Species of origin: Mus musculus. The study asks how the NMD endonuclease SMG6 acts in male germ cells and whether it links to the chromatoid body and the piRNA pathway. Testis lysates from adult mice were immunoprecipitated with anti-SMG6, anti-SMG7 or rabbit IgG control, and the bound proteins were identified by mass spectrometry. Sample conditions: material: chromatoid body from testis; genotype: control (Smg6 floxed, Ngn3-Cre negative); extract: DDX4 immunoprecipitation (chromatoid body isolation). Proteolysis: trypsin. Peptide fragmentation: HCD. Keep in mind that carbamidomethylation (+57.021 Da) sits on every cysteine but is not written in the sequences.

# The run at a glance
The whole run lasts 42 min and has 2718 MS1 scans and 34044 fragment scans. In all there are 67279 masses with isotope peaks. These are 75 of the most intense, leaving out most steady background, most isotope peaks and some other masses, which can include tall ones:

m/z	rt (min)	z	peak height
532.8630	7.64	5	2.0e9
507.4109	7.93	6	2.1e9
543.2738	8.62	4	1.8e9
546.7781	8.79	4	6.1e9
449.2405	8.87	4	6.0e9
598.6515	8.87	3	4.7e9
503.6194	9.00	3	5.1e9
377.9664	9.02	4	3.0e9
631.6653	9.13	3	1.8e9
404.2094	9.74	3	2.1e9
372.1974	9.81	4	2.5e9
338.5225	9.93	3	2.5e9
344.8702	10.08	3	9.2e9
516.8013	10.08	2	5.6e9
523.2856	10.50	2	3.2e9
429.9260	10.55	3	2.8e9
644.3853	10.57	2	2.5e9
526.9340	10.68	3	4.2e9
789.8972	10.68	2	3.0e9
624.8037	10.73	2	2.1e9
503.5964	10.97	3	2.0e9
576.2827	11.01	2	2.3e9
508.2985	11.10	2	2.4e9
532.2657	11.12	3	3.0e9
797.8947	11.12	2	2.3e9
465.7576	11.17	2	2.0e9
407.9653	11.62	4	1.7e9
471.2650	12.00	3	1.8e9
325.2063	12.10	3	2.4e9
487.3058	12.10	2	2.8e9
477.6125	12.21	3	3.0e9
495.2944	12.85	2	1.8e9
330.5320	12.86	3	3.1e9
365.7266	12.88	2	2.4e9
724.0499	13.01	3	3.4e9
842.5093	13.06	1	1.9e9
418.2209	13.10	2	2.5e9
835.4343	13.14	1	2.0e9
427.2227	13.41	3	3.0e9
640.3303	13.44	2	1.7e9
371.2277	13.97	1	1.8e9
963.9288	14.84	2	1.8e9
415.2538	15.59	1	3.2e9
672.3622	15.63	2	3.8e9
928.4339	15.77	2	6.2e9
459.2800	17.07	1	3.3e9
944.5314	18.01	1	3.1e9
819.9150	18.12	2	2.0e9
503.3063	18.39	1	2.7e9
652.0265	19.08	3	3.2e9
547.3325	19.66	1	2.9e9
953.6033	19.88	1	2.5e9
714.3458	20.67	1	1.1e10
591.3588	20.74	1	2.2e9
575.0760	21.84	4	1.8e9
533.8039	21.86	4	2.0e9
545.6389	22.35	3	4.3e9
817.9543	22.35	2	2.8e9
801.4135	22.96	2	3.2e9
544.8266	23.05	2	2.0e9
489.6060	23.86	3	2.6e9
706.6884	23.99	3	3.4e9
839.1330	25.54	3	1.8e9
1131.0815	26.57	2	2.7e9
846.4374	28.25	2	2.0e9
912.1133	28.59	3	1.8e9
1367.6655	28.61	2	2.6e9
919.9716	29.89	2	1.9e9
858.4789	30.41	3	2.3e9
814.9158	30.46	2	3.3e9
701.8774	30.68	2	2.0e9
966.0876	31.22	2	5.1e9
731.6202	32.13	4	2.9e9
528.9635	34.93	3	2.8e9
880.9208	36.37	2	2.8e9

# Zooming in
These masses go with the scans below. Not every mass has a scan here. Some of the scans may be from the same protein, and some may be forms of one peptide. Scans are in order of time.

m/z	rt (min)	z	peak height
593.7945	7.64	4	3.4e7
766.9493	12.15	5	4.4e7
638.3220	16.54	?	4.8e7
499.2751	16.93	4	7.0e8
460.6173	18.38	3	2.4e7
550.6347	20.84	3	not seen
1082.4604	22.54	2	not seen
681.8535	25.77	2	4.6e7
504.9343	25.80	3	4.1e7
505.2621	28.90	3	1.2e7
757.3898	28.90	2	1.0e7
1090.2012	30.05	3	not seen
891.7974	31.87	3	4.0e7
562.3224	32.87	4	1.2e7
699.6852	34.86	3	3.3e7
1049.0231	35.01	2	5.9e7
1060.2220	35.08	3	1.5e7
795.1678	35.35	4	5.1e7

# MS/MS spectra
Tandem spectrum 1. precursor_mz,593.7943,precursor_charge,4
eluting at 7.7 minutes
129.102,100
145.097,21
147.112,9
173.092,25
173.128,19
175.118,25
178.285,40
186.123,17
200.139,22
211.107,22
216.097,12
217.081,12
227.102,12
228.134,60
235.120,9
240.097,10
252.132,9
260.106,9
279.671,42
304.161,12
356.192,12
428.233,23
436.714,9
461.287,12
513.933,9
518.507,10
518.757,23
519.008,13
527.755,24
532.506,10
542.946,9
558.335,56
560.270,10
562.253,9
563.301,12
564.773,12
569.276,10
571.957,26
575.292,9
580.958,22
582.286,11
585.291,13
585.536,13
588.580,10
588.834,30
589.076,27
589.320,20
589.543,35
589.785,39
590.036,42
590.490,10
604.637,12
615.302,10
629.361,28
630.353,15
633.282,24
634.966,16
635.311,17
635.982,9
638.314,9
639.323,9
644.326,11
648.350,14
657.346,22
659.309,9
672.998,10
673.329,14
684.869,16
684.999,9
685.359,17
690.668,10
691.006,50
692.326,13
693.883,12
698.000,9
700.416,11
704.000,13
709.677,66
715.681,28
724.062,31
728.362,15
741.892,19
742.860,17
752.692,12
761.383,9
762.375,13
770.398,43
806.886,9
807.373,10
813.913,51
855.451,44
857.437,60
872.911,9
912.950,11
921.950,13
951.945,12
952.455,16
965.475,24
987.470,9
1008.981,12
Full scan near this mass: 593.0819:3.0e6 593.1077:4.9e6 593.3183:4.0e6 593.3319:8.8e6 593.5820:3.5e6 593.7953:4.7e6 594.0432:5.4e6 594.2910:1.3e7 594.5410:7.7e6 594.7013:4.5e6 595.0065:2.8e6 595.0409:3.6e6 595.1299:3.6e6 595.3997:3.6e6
Hits:
#1 VQQSSESSGNSRPQAEAAPGTKR - 0.99
Fragment matches:
y1 175.12
a2 200.14
b2-NH3 211.11
b2 228.13
y5^2 279.67
b3 356.19
y4 461.29
y15^3 513.93
y16^3 542.95
y5 558.34
y11^2 563.30
y17^3 571.96
prec-NH3^4 589.54
y6 629.36
b6 659.31
y20^3 673.00
y20^3+i 673.33
y13^2 684.87
y7 700.42
y21^3 715.68
y14^2 741.89
y15-H2O^2 761.38
y15^2 770.40
y16^2 813.91
y17^2 857.44
y18-H2O^2 912.95
y18^2 921.95
y19^2 965.48
y20^2 1008.98

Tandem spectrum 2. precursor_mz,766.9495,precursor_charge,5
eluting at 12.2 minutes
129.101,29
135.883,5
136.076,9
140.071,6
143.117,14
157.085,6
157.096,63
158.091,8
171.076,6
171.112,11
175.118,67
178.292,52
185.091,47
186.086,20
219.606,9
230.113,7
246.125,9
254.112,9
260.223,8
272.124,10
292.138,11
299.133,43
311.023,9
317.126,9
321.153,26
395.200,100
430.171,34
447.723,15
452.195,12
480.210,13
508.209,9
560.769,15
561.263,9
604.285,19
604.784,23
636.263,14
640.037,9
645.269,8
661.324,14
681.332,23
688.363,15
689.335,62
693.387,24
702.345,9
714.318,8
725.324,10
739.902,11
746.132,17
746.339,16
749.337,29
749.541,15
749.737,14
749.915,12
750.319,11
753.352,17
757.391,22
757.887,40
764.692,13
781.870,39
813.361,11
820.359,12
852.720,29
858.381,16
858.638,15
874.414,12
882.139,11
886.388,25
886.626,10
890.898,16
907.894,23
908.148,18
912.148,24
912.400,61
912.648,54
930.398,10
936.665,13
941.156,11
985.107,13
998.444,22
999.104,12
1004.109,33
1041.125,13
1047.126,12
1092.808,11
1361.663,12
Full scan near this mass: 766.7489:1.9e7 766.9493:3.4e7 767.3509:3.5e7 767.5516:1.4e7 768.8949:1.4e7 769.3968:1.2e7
Hits:
#1 SPSEGPHQGPGQDHEREEQGQGQGLSPERVEDYGR at M+1 - 0.90
Fragment matches:
Y immonium 136.08
a2 157.10
y1-NH3 158.09
y1 175.12
b2 185.09
b3-H2O 254.11
b3 272.12
internal GPH 292.14
y3 395.20
y7^2 447.72
y9^2 560.77
y10^2 604.29
y10^2+i 604.78
y12^2 689.34
y34^5 749.34
y34^5+i 749.54
y34^5+2i 749.74
y14^2 781.87
b8 820.36
y22^3 852.72
y16^2 874.41
y26^3 985.11
y27^3 1004.11

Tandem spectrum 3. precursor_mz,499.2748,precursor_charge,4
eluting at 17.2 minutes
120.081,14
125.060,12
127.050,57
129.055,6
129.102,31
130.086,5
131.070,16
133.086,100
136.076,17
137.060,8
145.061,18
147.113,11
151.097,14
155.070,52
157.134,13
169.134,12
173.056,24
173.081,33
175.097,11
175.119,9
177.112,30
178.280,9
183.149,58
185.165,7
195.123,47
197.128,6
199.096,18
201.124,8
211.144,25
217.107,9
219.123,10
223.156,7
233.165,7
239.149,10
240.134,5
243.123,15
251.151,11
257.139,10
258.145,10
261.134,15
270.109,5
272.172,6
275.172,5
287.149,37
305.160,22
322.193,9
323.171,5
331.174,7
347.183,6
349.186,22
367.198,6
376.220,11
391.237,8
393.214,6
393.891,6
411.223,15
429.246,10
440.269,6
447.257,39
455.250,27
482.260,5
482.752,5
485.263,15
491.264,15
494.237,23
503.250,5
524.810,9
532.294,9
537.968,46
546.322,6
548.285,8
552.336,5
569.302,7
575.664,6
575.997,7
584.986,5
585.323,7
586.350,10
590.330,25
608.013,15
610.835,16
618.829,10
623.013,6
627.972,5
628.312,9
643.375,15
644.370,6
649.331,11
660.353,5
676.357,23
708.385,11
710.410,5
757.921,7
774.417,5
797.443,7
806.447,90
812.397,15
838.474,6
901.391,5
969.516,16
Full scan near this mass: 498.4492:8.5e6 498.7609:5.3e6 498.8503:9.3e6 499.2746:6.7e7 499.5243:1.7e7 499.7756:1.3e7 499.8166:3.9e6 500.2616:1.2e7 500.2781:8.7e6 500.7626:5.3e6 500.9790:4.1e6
Hits:
#1 GDPLPVKDRIEMPVATQK - 0.99
Fragment matches:
y1-H2O 129.10
y1-NH3 130.09
a2 145.06
y1 147.11
b2 173.06
y2-NH3 258.15
b3 270.11
y2 275.17
y6^2 322.19
y3 376.22
y4-H2O 429.25
y4 447.26
y14^3 537.97
y5 546.32
y15^3 575.66
y15^3+i 576.00
y16^3 608.01
b11^2 610.84
y6 643.38
b12^2 676.36
y12^2 708.39
y13^2 757.92
y7 774.42
y14-H2O^2 797.44
y14^2 806.45

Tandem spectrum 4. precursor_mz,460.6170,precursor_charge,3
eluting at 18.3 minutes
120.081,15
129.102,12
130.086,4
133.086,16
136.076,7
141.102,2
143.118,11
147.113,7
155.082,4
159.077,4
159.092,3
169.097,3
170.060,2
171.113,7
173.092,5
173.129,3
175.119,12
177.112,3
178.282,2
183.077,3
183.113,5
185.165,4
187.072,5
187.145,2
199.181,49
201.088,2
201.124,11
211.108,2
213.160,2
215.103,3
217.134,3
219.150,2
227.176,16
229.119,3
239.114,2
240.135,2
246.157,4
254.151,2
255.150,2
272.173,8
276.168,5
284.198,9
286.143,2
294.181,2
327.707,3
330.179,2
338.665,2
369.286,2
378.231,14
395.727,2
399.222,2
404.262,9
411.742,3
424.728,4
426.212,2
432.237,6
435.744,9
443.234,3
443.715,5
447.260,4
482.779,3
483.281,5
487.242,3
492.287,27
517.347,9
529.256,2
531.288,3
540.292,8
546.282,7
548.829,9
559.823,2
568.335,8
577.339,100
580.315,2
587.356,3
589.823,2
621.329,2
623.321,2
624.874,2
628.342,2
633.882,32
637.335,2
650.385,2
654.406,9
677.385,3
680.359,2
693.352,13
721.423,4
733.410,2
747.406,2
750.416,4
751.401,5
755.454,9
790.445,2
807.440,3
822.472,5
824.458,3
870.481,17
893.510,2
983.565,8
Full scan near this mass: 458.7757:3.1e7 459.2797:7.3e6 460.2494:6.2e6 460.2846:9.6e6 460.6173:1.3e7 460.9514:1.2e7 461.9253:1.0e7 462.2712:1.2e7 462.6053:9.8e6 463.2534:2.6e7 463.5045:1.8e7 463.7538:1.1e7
Hits:
#1 ILGLLDTHLKTR - 0.99
Fragment matches:
internal LG-CO 143.12
internal LG 171.11
y1 175.12
a2 199.18
internal LD-CO 201.12
b2 227.18
internal LD 229.12
internal TH 239.11
y2 276.17
b3 284.20
y5^2 327.71
y6^2 378.23
internal GLLD 399.22
y3 404.26
y7^2 435.74
y8-H2O^2 483.28
y8^2 492.29
y4 517.35
y9^2 548.83
y10-H2O^2 568.34
y10^2 577.34
y11-H2O^2 624.87
y11^2 633.88
y5 654.41
y6 755.45
y7 870.48
y8 983.57

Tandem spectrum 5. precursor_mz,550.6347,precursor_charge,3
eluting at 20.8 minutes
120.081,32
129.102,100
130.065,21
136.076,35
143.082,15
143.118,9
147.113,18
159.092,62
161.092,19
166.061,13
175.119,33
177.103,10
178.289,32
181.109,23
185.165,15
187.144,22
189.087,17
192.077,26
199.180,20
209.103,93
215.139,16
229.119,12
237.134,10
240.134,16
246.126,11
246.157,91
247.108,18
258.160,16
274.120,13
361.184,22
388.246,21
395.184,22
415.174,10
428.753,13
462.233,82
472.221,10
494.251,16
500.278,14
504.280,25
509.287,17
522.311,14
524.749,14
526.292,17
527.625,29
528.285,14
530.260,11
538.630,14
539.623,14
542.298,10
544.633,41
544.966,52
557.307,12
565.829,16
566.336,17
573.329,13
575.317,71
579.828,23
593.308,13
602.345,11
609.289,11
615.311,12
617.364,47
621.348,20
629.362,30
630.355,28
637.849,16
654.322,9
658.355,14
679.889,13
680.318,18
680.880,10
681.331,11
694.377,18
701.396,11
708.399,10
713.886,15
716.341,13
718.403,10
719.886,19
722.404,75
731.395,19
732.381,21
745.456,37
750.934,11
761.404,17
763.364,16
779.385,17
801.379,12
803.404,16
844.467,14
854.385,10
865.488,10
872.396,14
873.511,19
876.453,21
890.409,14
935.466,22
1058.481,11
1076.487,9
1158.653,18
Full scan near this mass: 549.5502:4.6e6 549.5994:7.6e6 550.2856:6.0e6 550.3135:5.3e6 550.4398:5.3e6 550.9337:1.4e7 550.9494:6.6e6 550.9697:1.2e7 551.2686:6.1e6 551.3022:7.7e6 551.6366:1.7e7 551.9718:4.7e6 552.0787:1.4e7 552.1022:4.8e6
Hits:
#1 QYVELADLEKKWK - 0.99
Fragment matches:
y1-H2O 129.10
Y immonium 136.08
y1 147.11
W immonium 159.09
b2-H2O 274.12
y8-H2O^2 500.28
y8^2 509.29
prec-H2O^3 544.63
prec-NH3^3 544.97
y9^2 565.83
y9^2+i 566.34
b5-H2O 615.31
y10-H2O^2 621.35
y10^2 630.36
y11^2 679.89
y5-NH3 701.40
y12^2 761.40
b7-H2O 801.38
Probable co-eluting peptide: AHWVDAVQKLDTLR, charge 3, m/z 551.30; its peaks: y1 175.12, b2 209.10, b3 395.18, b4 494.25, y4 504.28, y5 617.36, b6 680.32, y6 745.46, b7 779.39, y7 873.51, y10 1158.65

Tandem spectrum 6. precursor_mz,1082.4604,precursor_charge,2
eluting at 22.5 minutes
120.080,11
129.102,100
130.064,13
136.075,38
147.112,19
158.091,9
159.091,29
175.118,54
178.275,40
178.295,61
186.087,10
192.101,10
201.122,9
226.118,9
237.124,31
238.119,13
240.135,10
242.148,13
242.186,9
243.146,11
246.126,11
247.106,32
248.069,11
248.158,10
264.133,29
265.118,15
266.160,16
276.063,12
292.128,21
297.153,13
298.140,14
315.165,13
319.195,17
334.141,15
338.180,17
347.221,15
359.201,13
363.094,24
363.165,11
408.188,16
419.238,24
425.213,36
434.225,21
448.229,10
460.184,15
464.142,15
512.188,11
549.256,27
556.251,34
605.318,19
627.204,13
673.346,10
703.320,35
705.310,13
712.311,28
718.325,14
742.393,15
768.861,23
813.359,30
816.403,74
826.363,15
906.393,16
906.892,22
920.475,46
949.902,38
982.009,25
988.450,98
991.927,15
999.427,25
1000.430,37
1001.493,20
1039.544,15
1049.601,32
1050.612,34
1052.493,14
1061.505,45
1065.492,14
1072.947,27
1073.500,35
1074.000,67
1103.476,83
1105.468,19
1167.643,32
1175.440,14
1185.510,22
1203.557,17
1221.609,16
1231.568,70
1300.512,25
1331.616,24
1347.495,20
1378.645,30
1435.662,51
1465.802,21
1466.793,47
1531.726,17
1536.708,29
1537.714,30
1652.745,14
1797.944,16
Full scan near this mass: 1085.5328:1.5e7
Hits:
#1 YTSCDTGFKDGDLFMSYR at M+1 - 0.99
Fragment matches:
F immonium 120.08
Y immonium 136.08
y1-NH3 158.09
y1 175.12
a2 237.12
b2-H2O 247.11
b2 265.12
b3-H2O 334.14
y2 338.18
internal SCD 363.09
y3-NH3 408.19
y3 425.21
internal TSCD 464.14
b4 512.19
y4 556.25
b5 627.20
y5 703.32
y12^2 718.33
y13^2 768.86
y6 816.40
y14^2 826.36
y15^2 906.39
y15^2+i 906.89
y16^2 949.90
y8 988.45
y17-NH3^2 991.93
y17^2 1000.43
prec-H2O^2 1072.95
y9 1103.48
y10 1231.57
b12 1347.50
y11 1378.65
y12 1435.66
y13 1536.71
y13+i 1537.71

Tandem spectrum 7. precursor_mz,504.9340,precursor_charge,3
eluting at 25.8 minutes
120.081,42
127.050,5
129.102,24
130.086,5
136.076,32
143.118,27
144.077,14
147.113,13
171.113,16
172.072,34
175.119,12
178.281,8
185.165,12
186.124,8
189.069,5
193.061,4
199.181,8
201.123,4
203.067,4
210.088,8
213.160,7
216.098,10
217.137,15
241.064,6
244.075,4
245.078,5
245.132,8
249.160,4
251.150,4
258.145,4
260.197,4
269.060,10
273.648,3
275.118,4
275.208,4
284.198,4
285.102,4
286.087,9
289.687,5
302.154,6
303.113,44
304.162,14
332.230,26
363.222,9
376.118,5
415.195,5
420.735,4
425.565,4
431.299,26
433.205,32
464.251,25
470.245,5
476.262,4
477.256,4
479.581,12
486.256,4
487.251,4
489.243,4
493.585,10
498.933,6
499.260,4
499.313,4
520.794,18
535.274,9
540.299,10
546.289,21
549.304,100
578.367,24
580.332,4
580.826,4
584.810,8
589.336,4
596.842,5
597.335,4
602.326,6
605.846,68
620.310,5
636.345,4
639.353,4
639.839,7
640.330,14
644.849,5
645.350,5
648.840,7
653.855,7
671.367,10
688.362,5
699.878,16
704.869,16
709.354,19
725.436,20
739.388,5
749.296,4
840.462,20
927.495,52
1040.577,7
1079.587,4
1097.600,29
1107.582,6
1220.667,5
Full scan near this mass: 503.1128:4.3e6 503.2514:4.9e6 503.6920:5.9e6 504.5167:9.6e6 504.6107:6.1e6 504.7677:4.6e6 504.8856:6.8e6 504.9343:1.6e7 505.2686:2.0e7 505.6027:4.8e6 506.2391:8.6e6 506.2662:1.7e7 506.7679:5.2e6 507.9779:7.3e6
Hits:
#1 NGMIGLSDFFVGKK - 0.99
Fragment matches:
F immonium 120.08
y1-H2O 129.10
y1-NH3 130.09
internal IG-CO 143.12
a2 144.08
y1 147.11
internal IG 171.11
b2 172.07
internal GK 186.12
internal GM 189.07
internal LS 201.12
internal SD 203.07
internal MI-CO 217.14
internal MI 245.13
internal GLS 258.15
a3 275.12
y2 275.21
internal IGL 284.20
b3-H2O 285.10
b3-NH3 286.09
y5^2 289.69
internal GMI 302.15
b3 303.11
y3 332.23
y6^2 363.22
y7^2 420.74
y4 431.30
y8^2 464.25
prec-H2O^3 498.93
prec-NH3^3 499.26
y9^2 520.79
y10-H2O^2 540.30
y10^2 549.30
y5 578.37
y11-H2O^2 596.84
y11-NH3^2 597.34
y11^2 605.85
y12^2 671.37
y13^2 699.88
y6 725.44
y7 840.46
y8 927.50
y9 1040.58
y10-H2O 1079.59
y10 1097.60

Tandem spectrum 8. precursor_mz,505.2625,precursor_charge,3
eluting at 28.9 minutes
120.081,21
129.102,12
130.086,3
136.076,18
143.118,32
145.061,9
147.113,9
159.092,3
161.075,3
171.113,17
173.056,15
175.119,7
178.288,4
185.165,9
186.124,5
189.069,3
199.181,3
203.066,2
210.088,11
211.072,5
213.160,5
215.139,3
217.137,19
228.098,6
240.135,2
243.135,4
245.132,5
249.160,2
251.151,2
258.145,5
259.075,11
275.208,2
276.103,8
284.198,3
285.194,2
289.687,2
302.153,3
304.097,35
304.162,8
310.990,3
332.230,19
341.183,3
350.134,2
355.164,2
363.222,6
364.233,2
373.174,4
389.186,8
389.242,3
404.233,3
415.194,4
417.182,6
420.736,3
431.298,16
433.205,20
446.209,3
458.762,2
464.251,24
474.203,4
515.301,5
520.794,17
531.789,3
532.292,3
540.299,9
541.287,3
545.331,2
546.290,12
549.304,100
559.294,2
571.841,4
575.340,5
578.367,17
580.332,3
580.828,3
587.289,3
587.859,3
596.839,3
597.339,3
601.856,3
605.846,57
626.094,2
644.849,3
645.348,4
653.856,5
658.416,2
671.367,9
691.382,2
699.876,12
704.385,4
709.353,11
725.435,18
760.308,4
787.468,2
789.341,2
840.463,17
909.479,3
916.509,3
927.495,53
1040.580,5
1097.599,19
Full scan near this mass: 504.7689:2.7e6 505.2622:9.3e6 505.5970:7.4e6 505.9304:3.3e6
Compared with scan 7, the neutral mass is about 0.99 Da heavier. Recurring here: that scan's y8^2, y9, y9^2, y10, y10^2, y11^2, y12^2 and y13^2. Moved by the same mass: scan 7's b2 to 173.06, b3 to 304.10.
Hits:
#1 N[+0.9840]GMIGLSDFFVGKK - 0.99
Fragment matches:
F immonium 120.08
y1-H2O 129.10
y1-NH3 130.09
internal IG-CO 143.12
a2 145.06
y1 147.11
internal GM-CO 161.08
internal IG 171.11
b2 173.06
internal GK 186.12
internal GM 189.07
internal SD 203.07
internal MI-CO 217.14
internal GLS-H2O 240.14
internal MI 245.13
internal GLS 258.15
y2 275.21
a3 276.10
internal IGL 284.20
internal VGK 285.19
y5^2 289.69
internal GMI 302.15
b3 304.10
y3 332.23
internal SDF 350.13
y6^2 363.22
internal GLSD 373.17
a4 389.19
y11^3 404.23
b4 417.18
y7^2 420.74
y4 431.30
a5 446.21
y8^2 464.25
b5 474.20
y9^2 520.79
y10-H2O^2 540.30
y10^2 549.30
a6 559.29
y5 578.37
b6 587.29
y11-H2O^2 596.84
y11-NH3^2 597.34
y11^2 605.85
y12^2 671.37
y13^2 699.88
y6 725.44
b8 789.34
y7 840.46
y8-H2O 909.48
y8 927.50
y9 1040.58
y10 1097.60

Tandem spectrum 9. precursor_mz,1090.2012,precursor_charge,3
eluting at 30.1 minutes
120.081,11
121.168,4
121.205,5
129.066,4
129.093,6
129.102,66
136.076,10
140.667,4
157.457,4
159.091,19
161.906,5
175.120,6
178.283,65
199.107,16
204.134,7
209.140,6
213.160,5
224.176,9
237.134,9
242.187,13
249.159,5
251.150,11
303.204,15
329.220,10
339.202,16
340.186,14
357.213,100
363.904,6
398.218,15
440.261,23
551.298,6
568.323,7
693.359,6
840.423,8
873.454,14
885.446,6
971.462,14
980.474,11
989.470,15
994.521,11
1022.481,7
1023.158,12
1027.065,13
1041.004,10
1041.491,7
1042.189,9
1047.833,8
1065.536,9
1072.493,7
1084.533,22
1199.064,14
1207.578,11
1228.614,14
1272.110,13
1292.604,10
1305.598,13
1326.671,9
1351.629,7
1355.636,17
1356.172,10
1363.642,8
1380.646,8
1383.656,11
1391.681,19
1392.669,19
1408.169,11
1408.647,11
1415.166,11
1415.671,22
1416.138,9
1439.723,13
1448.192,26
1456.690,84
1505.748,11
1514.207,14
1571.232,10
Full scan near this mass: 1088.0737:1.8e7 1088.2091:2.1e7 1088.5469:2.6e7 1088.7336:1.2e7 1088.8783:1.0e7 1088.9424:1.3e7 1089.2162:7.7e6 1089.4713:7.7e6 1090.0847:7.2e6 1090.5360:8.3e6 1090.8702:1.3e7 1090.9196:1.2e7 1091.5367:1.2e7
Hits:
#1 KLDPGSEETQTLVREYFSWEGTFQHVGK - 0.90
Fragment matches:
F immonium 120.08
y1-H2O 129.10
Y immonium 136.08
W immonium 159.09
y2 204.13
internal HV-CO 209.14
internal LV 213.16
b2-H2O 224.18
internal HV 237.13
b2 242.19
y3 303.20
a3 329.22
b3-H2O 339.20
b3-NH3 340.19
b3 357.21
y4 440.26
y5-NH3 551.30
y5 568.32
y8 873.45
y25^3 971.46
b18^2 1041.00
prec-NH3^3 1084.53
y24^2 1408.17
b24^2 1415.17
b24^2+i 1415.67
y25-NH3^2 1448.19
y25^2 1456.69
y26^2 1514.21

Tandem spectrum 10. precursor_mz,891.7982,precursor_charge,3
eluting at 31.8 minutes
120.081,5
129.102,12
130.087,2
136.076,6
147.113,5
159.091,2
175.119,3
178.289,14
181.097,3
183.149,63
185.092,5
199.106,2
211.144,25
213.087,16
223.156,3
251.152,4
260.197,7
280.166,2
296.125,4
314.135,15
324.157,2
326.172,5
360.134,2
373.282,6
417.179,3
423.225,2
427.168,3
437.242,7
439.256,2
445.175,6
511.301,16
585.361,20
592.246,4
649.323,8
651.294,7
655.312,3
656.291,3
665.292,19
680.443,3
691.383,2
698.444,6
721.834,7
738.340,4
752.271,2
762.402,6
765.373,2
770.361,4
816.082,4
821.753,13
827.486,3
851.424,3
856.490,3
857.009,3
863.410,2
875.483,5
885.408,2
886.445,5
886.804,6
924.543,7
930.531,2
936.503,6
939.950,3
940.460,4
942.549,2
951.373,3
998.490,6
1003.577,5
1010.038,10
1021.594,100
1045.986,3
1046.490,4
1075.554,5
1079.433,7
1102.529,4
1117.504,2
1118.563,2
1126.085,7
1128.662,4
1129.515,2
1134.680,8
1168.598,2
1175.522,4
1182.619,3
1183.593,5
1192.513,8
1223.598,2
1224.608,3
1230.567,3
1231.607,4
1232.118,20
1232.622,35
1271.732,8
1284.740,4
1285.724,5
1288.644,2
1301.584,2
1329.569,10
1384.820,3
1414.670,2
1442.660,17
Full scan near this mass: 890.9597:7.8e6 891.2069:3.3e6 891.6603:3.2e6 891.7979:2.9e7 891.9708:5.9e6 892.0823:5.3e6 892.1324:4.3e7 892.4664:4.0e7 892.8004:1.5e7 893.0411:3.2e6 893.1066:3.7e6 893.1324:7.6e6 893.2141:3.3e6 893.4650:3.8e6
Hits:
#1 PLPDTMFCAQQIHIPPELPDILK - 0.99
Fragment matches:
F immonium 120.08
y1-H2O 129.10
y1-NH3 130.09
y1 147.11
a2 183.15
internal PD-CO 185.09
b2 211.14
internal PD 213.09
internal IH-CO 223.16
internal IH 251.15
y2 260.20
internal PDT-H2O 296.13
internal PDT 314.14
internal PPE 324.16
internal LPD 326.17
internal CAQ 360.13
y3 373.28
b4 423.23
internal IPPE 437.24
internal LPDI 439.26
internal PDTM 445.18
y9^2 511.30
y5 585.36
internal PDTMF 592.25
internal PPELPD 649.32
b6 655.31
y6-H2O 680.44
y6 698.44
internal PDTMFC 752.27
b13^2 770.36
y21^3 821.75
y7 827.49
y15^2 856.49
y8 924.54
y16^2 936.50
y9-H2O 1003.58
y17^2 1010.04
y9 1021.59
y18^2 1075.55
y19^2 1126.09
y10 1134.68
y20^2 1183.59
y21-NH3^2 1223.60
y21^2 1232.12
y21^2+i 1232.62
y11 1271.73
y12 1384.82

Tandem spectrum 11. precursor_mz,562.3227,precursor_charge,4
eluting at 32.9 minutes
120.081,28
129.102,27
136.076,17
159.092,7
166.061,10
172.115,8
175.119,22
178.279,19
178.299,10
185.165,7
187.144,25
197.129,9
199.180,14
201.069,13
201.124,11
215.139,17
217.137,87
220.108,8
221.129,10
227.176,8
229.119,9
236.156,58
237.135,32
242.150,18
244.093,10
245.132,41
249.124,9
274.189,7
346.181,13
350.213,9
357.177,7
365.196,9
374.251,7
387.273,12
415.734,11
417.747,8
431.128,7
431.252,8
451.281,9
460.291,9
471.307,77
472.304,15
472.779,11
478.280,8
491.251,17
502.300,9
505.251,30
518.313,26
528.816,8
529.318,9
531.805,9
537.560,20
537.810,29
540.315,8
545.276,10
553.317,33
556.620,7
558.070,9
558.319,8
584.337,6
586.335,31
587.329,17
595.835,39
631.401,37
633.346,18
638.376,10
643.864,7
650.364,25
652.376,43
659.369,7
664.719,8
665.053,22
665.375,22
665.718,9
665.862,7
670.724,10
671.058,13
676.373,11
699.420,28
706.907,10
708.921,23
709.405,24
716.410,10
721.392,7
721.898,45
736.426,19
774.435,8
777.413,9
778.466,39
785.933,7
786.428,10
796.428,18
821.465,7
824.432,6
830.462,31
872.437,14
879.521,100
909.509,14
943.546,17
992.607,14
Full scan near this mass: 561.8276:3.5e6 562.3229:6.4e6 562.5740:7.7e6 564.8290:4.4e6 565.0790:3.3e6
Hits:
#1 VHQLKDLLDQILMLDPAKR - 0.99
Fragment matches:
y1 175.12
y4^2 236.16
b2 237.14
y6^2 350.21
internal LDQ 357.18
b3 365.20
y3 374.25
y7^2 415.73
b7^2 417.75
y4 471.31
b4 478.28
y9^2 528.82
y9^2+i 529.32
b9^2 531.81
y18^4 537.56
y18^4+i 537.81
prec-NH3^4 558.07
prec-NH3^4+i 558.32
y10-NH3^2 584.34
y5 586.34
b10^2 595.84
b11-NH3^2 643.86
y11^2 650.36
b11^2 652.38
y17^3 670.72
y17^3+i 671.06
y6 699.42
y12^2 706.91
b12^2 708.92
y18^3 716.41
b13^2 774.44
y7 830.46
y8 943.55

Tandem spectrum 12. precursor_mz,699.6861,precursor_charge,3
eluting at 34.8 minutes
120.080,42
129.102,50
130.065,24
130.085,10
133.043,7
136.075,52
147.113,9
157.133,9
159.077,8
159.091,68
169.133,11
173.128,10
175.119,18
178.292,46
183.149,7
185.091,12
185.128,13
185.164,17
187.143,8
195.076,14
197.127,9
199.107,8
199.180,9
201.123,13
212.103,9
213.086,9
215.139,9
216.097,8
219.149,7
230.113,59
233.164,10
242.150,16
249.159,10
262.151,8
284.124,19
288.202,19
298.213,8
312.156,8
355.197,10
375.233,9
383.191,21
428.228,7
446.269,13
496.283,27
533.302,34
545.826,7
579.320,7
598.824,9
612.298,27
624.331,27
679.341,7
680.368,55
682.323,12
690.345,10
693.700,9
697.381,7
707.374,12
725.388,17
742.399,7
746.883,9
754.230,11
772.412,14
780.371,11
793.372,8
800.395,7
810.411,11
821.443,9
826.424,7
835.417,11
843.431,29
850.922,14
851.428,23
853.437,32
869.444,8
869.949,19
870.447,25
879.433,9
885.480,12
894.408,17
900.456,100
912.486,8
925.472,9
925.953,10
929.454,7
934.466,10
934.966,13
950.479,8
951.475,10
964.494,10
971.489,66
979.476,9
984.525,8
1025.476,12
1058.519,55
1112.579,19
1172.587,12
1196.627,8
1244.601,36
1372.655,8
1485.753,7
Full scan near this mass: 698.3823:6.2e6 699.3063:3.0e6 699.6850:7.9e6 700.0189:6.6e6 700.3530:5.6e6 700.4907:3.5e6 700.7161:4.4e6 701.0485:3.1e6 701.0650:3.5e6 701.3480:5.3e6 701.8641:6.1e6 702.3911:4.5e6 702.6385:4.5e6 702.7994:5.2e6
Hits:
#1 TQPADVLQWSAGYFSALSR - 0.99
Fragment matches:
F immonium 120.08
Y immonium 136.08
internal AL-CO 157.13
internal SA 159.08
W immonium 159.09
internal LS-CO 173.13
y1 175.12
internal AL 185.13
internal LS 201.12
b2-H2O 212.10
b2-NH3 213.09
internal SAG 216.10
b2 230.11
internal LQ 242.15
y2 262.15
internal PAD 284.12
y3 375.23
internal PADV 383.19
internal LQW 428.23
y4 446.27
y5 533.30
b6 612.30
internal PADVLQ 624.33
y6 680.37
a7 697.38
b7-H2O 707.37
b7 725.39
b8-H2O 835.42
y7 843.43
b8 853.44
y8 900.46
y17-NH3^2 925.95
y17^2 934.47
y17^2+i 934.97
y9 971.49
y10 1058.52
y11 1244.60
y12 1372.66
y13 1485.75

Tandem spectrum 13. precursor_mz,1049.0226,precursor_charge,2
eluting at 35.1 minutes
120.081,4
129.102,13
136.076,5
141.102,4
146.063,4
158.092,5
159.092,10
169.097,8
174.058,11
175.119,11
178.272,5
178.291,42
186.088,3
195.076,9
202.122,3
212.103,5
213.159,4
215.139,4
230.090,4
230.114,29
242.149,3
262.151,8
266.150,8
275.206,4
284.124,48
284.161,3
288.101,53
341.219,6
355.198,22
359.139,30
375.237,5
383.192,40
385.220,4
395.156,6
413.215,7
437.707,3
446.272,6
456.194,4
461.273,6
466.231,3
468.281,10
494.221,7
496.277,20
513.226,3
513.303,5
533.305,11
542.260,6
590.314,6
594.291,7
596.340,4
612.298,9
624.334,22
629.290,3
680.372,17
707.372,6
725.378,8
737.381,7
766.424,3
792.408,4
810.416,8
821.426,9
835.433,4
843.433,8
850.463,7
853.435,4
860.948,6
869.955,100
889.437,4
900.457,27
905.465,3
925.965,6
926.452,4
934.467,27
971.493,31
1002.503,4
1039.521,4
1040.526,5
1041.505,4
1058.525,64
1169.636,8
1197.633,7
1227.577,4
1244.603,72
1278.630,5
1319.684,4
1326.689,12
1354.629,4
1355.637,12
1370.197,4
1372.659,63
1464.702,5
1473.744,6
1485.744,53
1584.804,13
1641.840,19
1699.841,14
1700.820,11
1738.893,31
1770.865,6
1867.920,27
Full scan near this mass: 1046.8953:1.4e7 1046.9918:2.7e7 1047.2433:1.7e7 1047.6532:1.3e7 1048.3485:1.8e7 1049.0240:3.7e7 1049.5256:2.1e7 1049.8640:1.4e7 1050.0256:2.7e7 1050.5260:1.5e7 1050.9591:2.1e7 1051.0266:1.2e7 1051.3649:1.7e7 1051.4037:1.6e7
The same neutral mass as scan 12, in a different charge state and at about the same time. Recurring here: scan 12's y7, y8, y9, y10, y11, y12, y13 and y17^2.
Hits:
#1 TQPADVLQWSAGYFSALSR - 0.99
Fragment matches:
F immonium 120.08
Y immonium 136.08
internal PA-CO 141.10
y1-NH3 158.09
W immonium 159.09
internal PA 169.10
y1 175.12
a2 202.12
b2-H2O 212.10
internal VL 213.16
b2 230.11
internal LQ 242.15
y2 262.15
internal PAD 284.12
internal VLQ 341.22
y3 375.24
internal PADV 383.19
y4 446.27
internal PADVL 496.28
b5 513.23
y5 533.31
b6-H2O 594.29
b6 612.30
internal PADVLQ 624.33
y6 680.37
b7-H2O 707.37
b7 725.38
b8-H2O 835.43
y7 843.43
b8 853.44
y8 900.46
y17-NH3^2 925.97
y17^2 934.47
y9 971.49
b9 1039.52
y10-NH3 1041.51
y10 1058.53
y11-NH3 1227.58
y11 1244.60
y12-NH3 1355.64
y12 1372.66
y13 1485.74
y14 1584.80
y15 1699.84
y16 1770.87
y17 1867.92

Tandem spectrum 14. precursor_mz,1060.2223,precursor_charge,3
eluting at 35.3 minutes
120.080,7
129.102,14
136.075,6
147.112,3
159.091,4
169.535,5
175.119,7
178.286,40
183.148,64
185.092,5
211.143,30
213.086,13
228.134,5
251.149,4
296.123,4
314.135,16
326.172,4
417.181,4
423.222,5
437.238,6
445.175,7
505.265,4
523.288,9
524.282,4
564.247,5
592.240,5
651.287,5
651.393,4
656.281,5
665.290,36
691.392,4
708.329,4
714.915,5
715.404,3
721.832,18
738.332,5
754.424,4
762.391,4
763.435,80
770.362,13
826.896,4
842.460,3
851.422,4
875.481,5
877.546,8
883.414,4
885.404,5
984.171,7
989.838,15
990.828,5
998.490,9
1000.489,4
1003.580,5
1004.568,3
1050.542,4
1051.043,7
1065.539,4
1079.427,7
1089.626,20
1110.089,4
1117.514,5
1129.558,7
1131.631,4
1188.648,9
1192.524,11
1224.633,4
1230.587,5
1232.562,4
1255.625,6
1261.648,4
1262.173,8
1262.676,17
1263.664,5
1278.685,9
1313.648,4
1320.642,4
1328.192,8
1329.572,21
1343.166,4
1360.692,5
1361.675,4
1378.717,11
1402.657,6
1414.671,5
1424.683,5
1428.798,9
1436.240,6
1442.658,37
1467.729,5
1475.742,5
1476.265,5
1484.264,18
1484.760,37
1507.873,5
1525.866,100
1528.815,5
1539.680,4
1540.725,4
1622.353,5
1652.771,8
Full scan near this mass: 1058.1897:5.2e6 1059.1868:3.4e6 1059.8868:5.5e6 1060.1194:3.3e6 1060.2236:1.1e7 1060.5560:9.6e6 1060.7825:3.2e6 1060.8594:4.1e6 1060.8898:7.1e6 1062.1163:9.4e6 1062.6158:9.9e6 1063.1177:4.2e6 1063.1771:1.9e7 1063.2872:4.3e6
Hits:
#1 PLPDTMFCAQQIHIPPELPDILKQFTK at M+1 - 0.99
Fragment matches:
F immonium 120.08
y1-H2O 129.10
y1 147.11
a2 183.15
internal PD-CO 185.09
b2 211.14
internal PD 213.09
internal IH 251.15
internal PDT-H2O 296.12
internal PDT 314.14
internal LPD 326.17
b4 423.22
internal IPPE 437.24
internal PDTM 445.18
y4 523.29
b5 524.28
internal PDTMF 592.24
y5 651.39
y12^2 714.92
y13-H2O^2 754.42
y13^2 763.44
b13^2 770.36
b14^2 826.90
y7 877.55
y25^3 989.84
y9 1089.63
y20^2 1188.65
b22-NH3^2 1255.63
y21^2 1262.17
y21^2+i 1262.68
b23^2 1328.19
b12 1402.66
y12 1428.80
y25-NH3^2 1475.74
y25^2 1484.26
y25^2+i 1484.76
y13-H2O 1507.87
y13 1525.87
b13 1539.68
b14 1652.77

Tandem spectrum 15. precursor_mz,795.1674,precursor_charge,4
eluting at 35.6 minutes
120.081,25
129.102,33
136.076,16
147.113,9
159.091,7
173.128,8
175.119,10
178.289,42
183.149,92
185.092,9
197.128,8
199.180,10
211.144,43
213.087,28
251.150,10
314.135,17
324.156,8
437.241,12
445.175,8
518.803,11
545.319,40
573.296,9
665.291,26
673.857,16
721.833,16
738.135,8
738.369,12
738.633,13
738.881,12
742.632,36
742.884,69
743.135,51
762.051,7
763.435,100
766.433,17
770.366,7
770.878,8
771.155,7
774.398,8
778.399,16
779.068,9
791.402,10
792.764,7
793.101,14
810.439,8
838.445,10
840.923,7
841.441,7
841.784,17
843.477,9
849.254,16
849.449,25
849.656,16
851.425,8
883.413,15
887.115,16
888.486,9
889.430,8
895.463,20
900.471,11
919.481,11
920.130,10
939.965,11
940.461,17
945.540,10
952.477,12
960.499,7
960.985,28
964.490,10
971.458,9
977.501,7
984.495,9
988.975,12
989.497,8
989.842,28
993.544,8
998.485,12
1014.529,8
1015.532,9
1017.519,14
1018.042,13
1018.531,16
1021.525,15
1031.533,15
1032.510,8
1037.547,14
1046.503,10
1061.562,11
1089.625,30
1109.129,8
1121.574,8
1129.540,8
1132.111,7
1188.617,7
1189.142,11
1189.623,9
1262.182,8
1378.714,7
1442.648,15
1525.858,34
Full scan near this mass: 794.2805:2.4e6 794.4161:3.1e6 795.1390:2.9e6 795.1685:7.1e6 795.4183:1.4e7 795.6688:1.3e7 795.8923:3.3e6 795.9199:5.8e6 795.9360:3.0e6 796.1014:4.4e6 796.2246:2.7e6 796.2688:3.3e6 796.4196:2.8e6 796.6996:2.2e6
Against scan 10, the neutral mass is about 504.27 Da heavier. Shared peaks include that scan's b2, b13^2 and y1. Shifted by that mass, divided by the ion's charge: scan 10's y5 to 1089.63 (y9 here), y9 to 1525.86 (y13 here), y9^2 to 763.44 (y13^2 here), y17^2 to 1262.18 (y21^2 here), y21^3 to 989.84 (y25^3 here).
Hits:
#1 PLPDTMFCAQQIHIPPELPDILKQFTK - 0.90
Fragment matches:
F immonium 120.08
y1-H2O 129.10
y1 147.11
a2 183.15
b2 211.14
internal PDT 314.14
internal PPE 324.16
internal IPPE 437.24
internal PDTM 445.18
y9^2 545.32
y25^4 742.63
y25^4+i 742.88
y25^4+2i 743.14
y13^2 763.44
b13^2 770.37
y20^3 792.76
y20^3+i 793.10
y21^3 841.78
b25^3 977.50
y25^3 989.84
y9 1089.63
y21^2 1262.18
y13 1525.86

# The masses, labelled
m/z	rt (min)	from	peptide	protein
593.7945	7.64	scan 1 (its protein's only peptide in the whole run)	VQQSSESSGNSRPQAEAAPGTKR	Zc3h11a (rests on one peptide)
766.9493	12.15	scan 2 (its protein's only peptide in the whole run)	SPSEGPHQGPGQDHEREEQGQGQGLSPERVEDYGR at M+1	Prm2 (rests on one peptide)
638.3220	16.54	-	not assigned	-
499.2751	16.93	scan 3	GDPLPVKDRIEMPVATQK	Ropn1l
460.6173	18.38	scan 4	ILGLLDTHLKTR	Eef1g
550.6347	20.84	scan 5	QYVELADLEKKWK	Ropn1l
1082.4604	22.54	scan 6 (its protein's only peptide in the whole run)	YTSCDTGFKDGDLFMSYR at M+1	Nt5c2 (rests on one peptide)
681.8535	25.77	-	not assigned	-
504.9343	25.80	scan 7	NGMIGLSDFFVGKK	Ropn1l
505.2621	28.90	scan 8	N[+0.9840]GMIGLSDFFVGKK	Ropn1l
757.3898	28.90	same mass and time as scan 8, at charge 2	N[+0.9840]GMIGLSDFFVGKK	Ropn1l
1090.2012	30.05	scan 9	KLDPGSEETQTLVREYFSWEGTFQHVGK	Eef1g
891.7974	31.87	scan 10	PLPDTMFCAQQIHIPPELPDILK	Ropn1l
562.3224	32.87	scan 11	VHQLKDLLDQILMLDPAKR	Prp4k
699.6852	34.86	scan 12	TQPADVLQWSAGYFSALSR	Ropn1l
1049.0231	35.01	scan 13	TQPADVLQWSAGYFSALSR	Ropn1l
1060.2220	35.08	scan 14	PLPDTMFCAQQIHIPPELPDILKQFTK at M+1	Ropn1l
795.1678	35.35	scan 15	PLPDTMFCAQQIHIPPELPDILKQFTK	Ropn1l

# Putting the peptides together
- Scans 3, 5, 7, 8, 10, 12, 13, 14 and 15: 6 peptides of Ropporin-1-like protein (Ropn1l, Q9EQ00). These scans cover residues 2-28, 33-69, 90-102 and 203-216 of its 218 residues.
- Scans 4 and 9: 2 peptides of Elongation factor 1-gamma (Eef1g, Q9D8N0). These scans cover residues 138-149 and 401-428 of its 437 residues.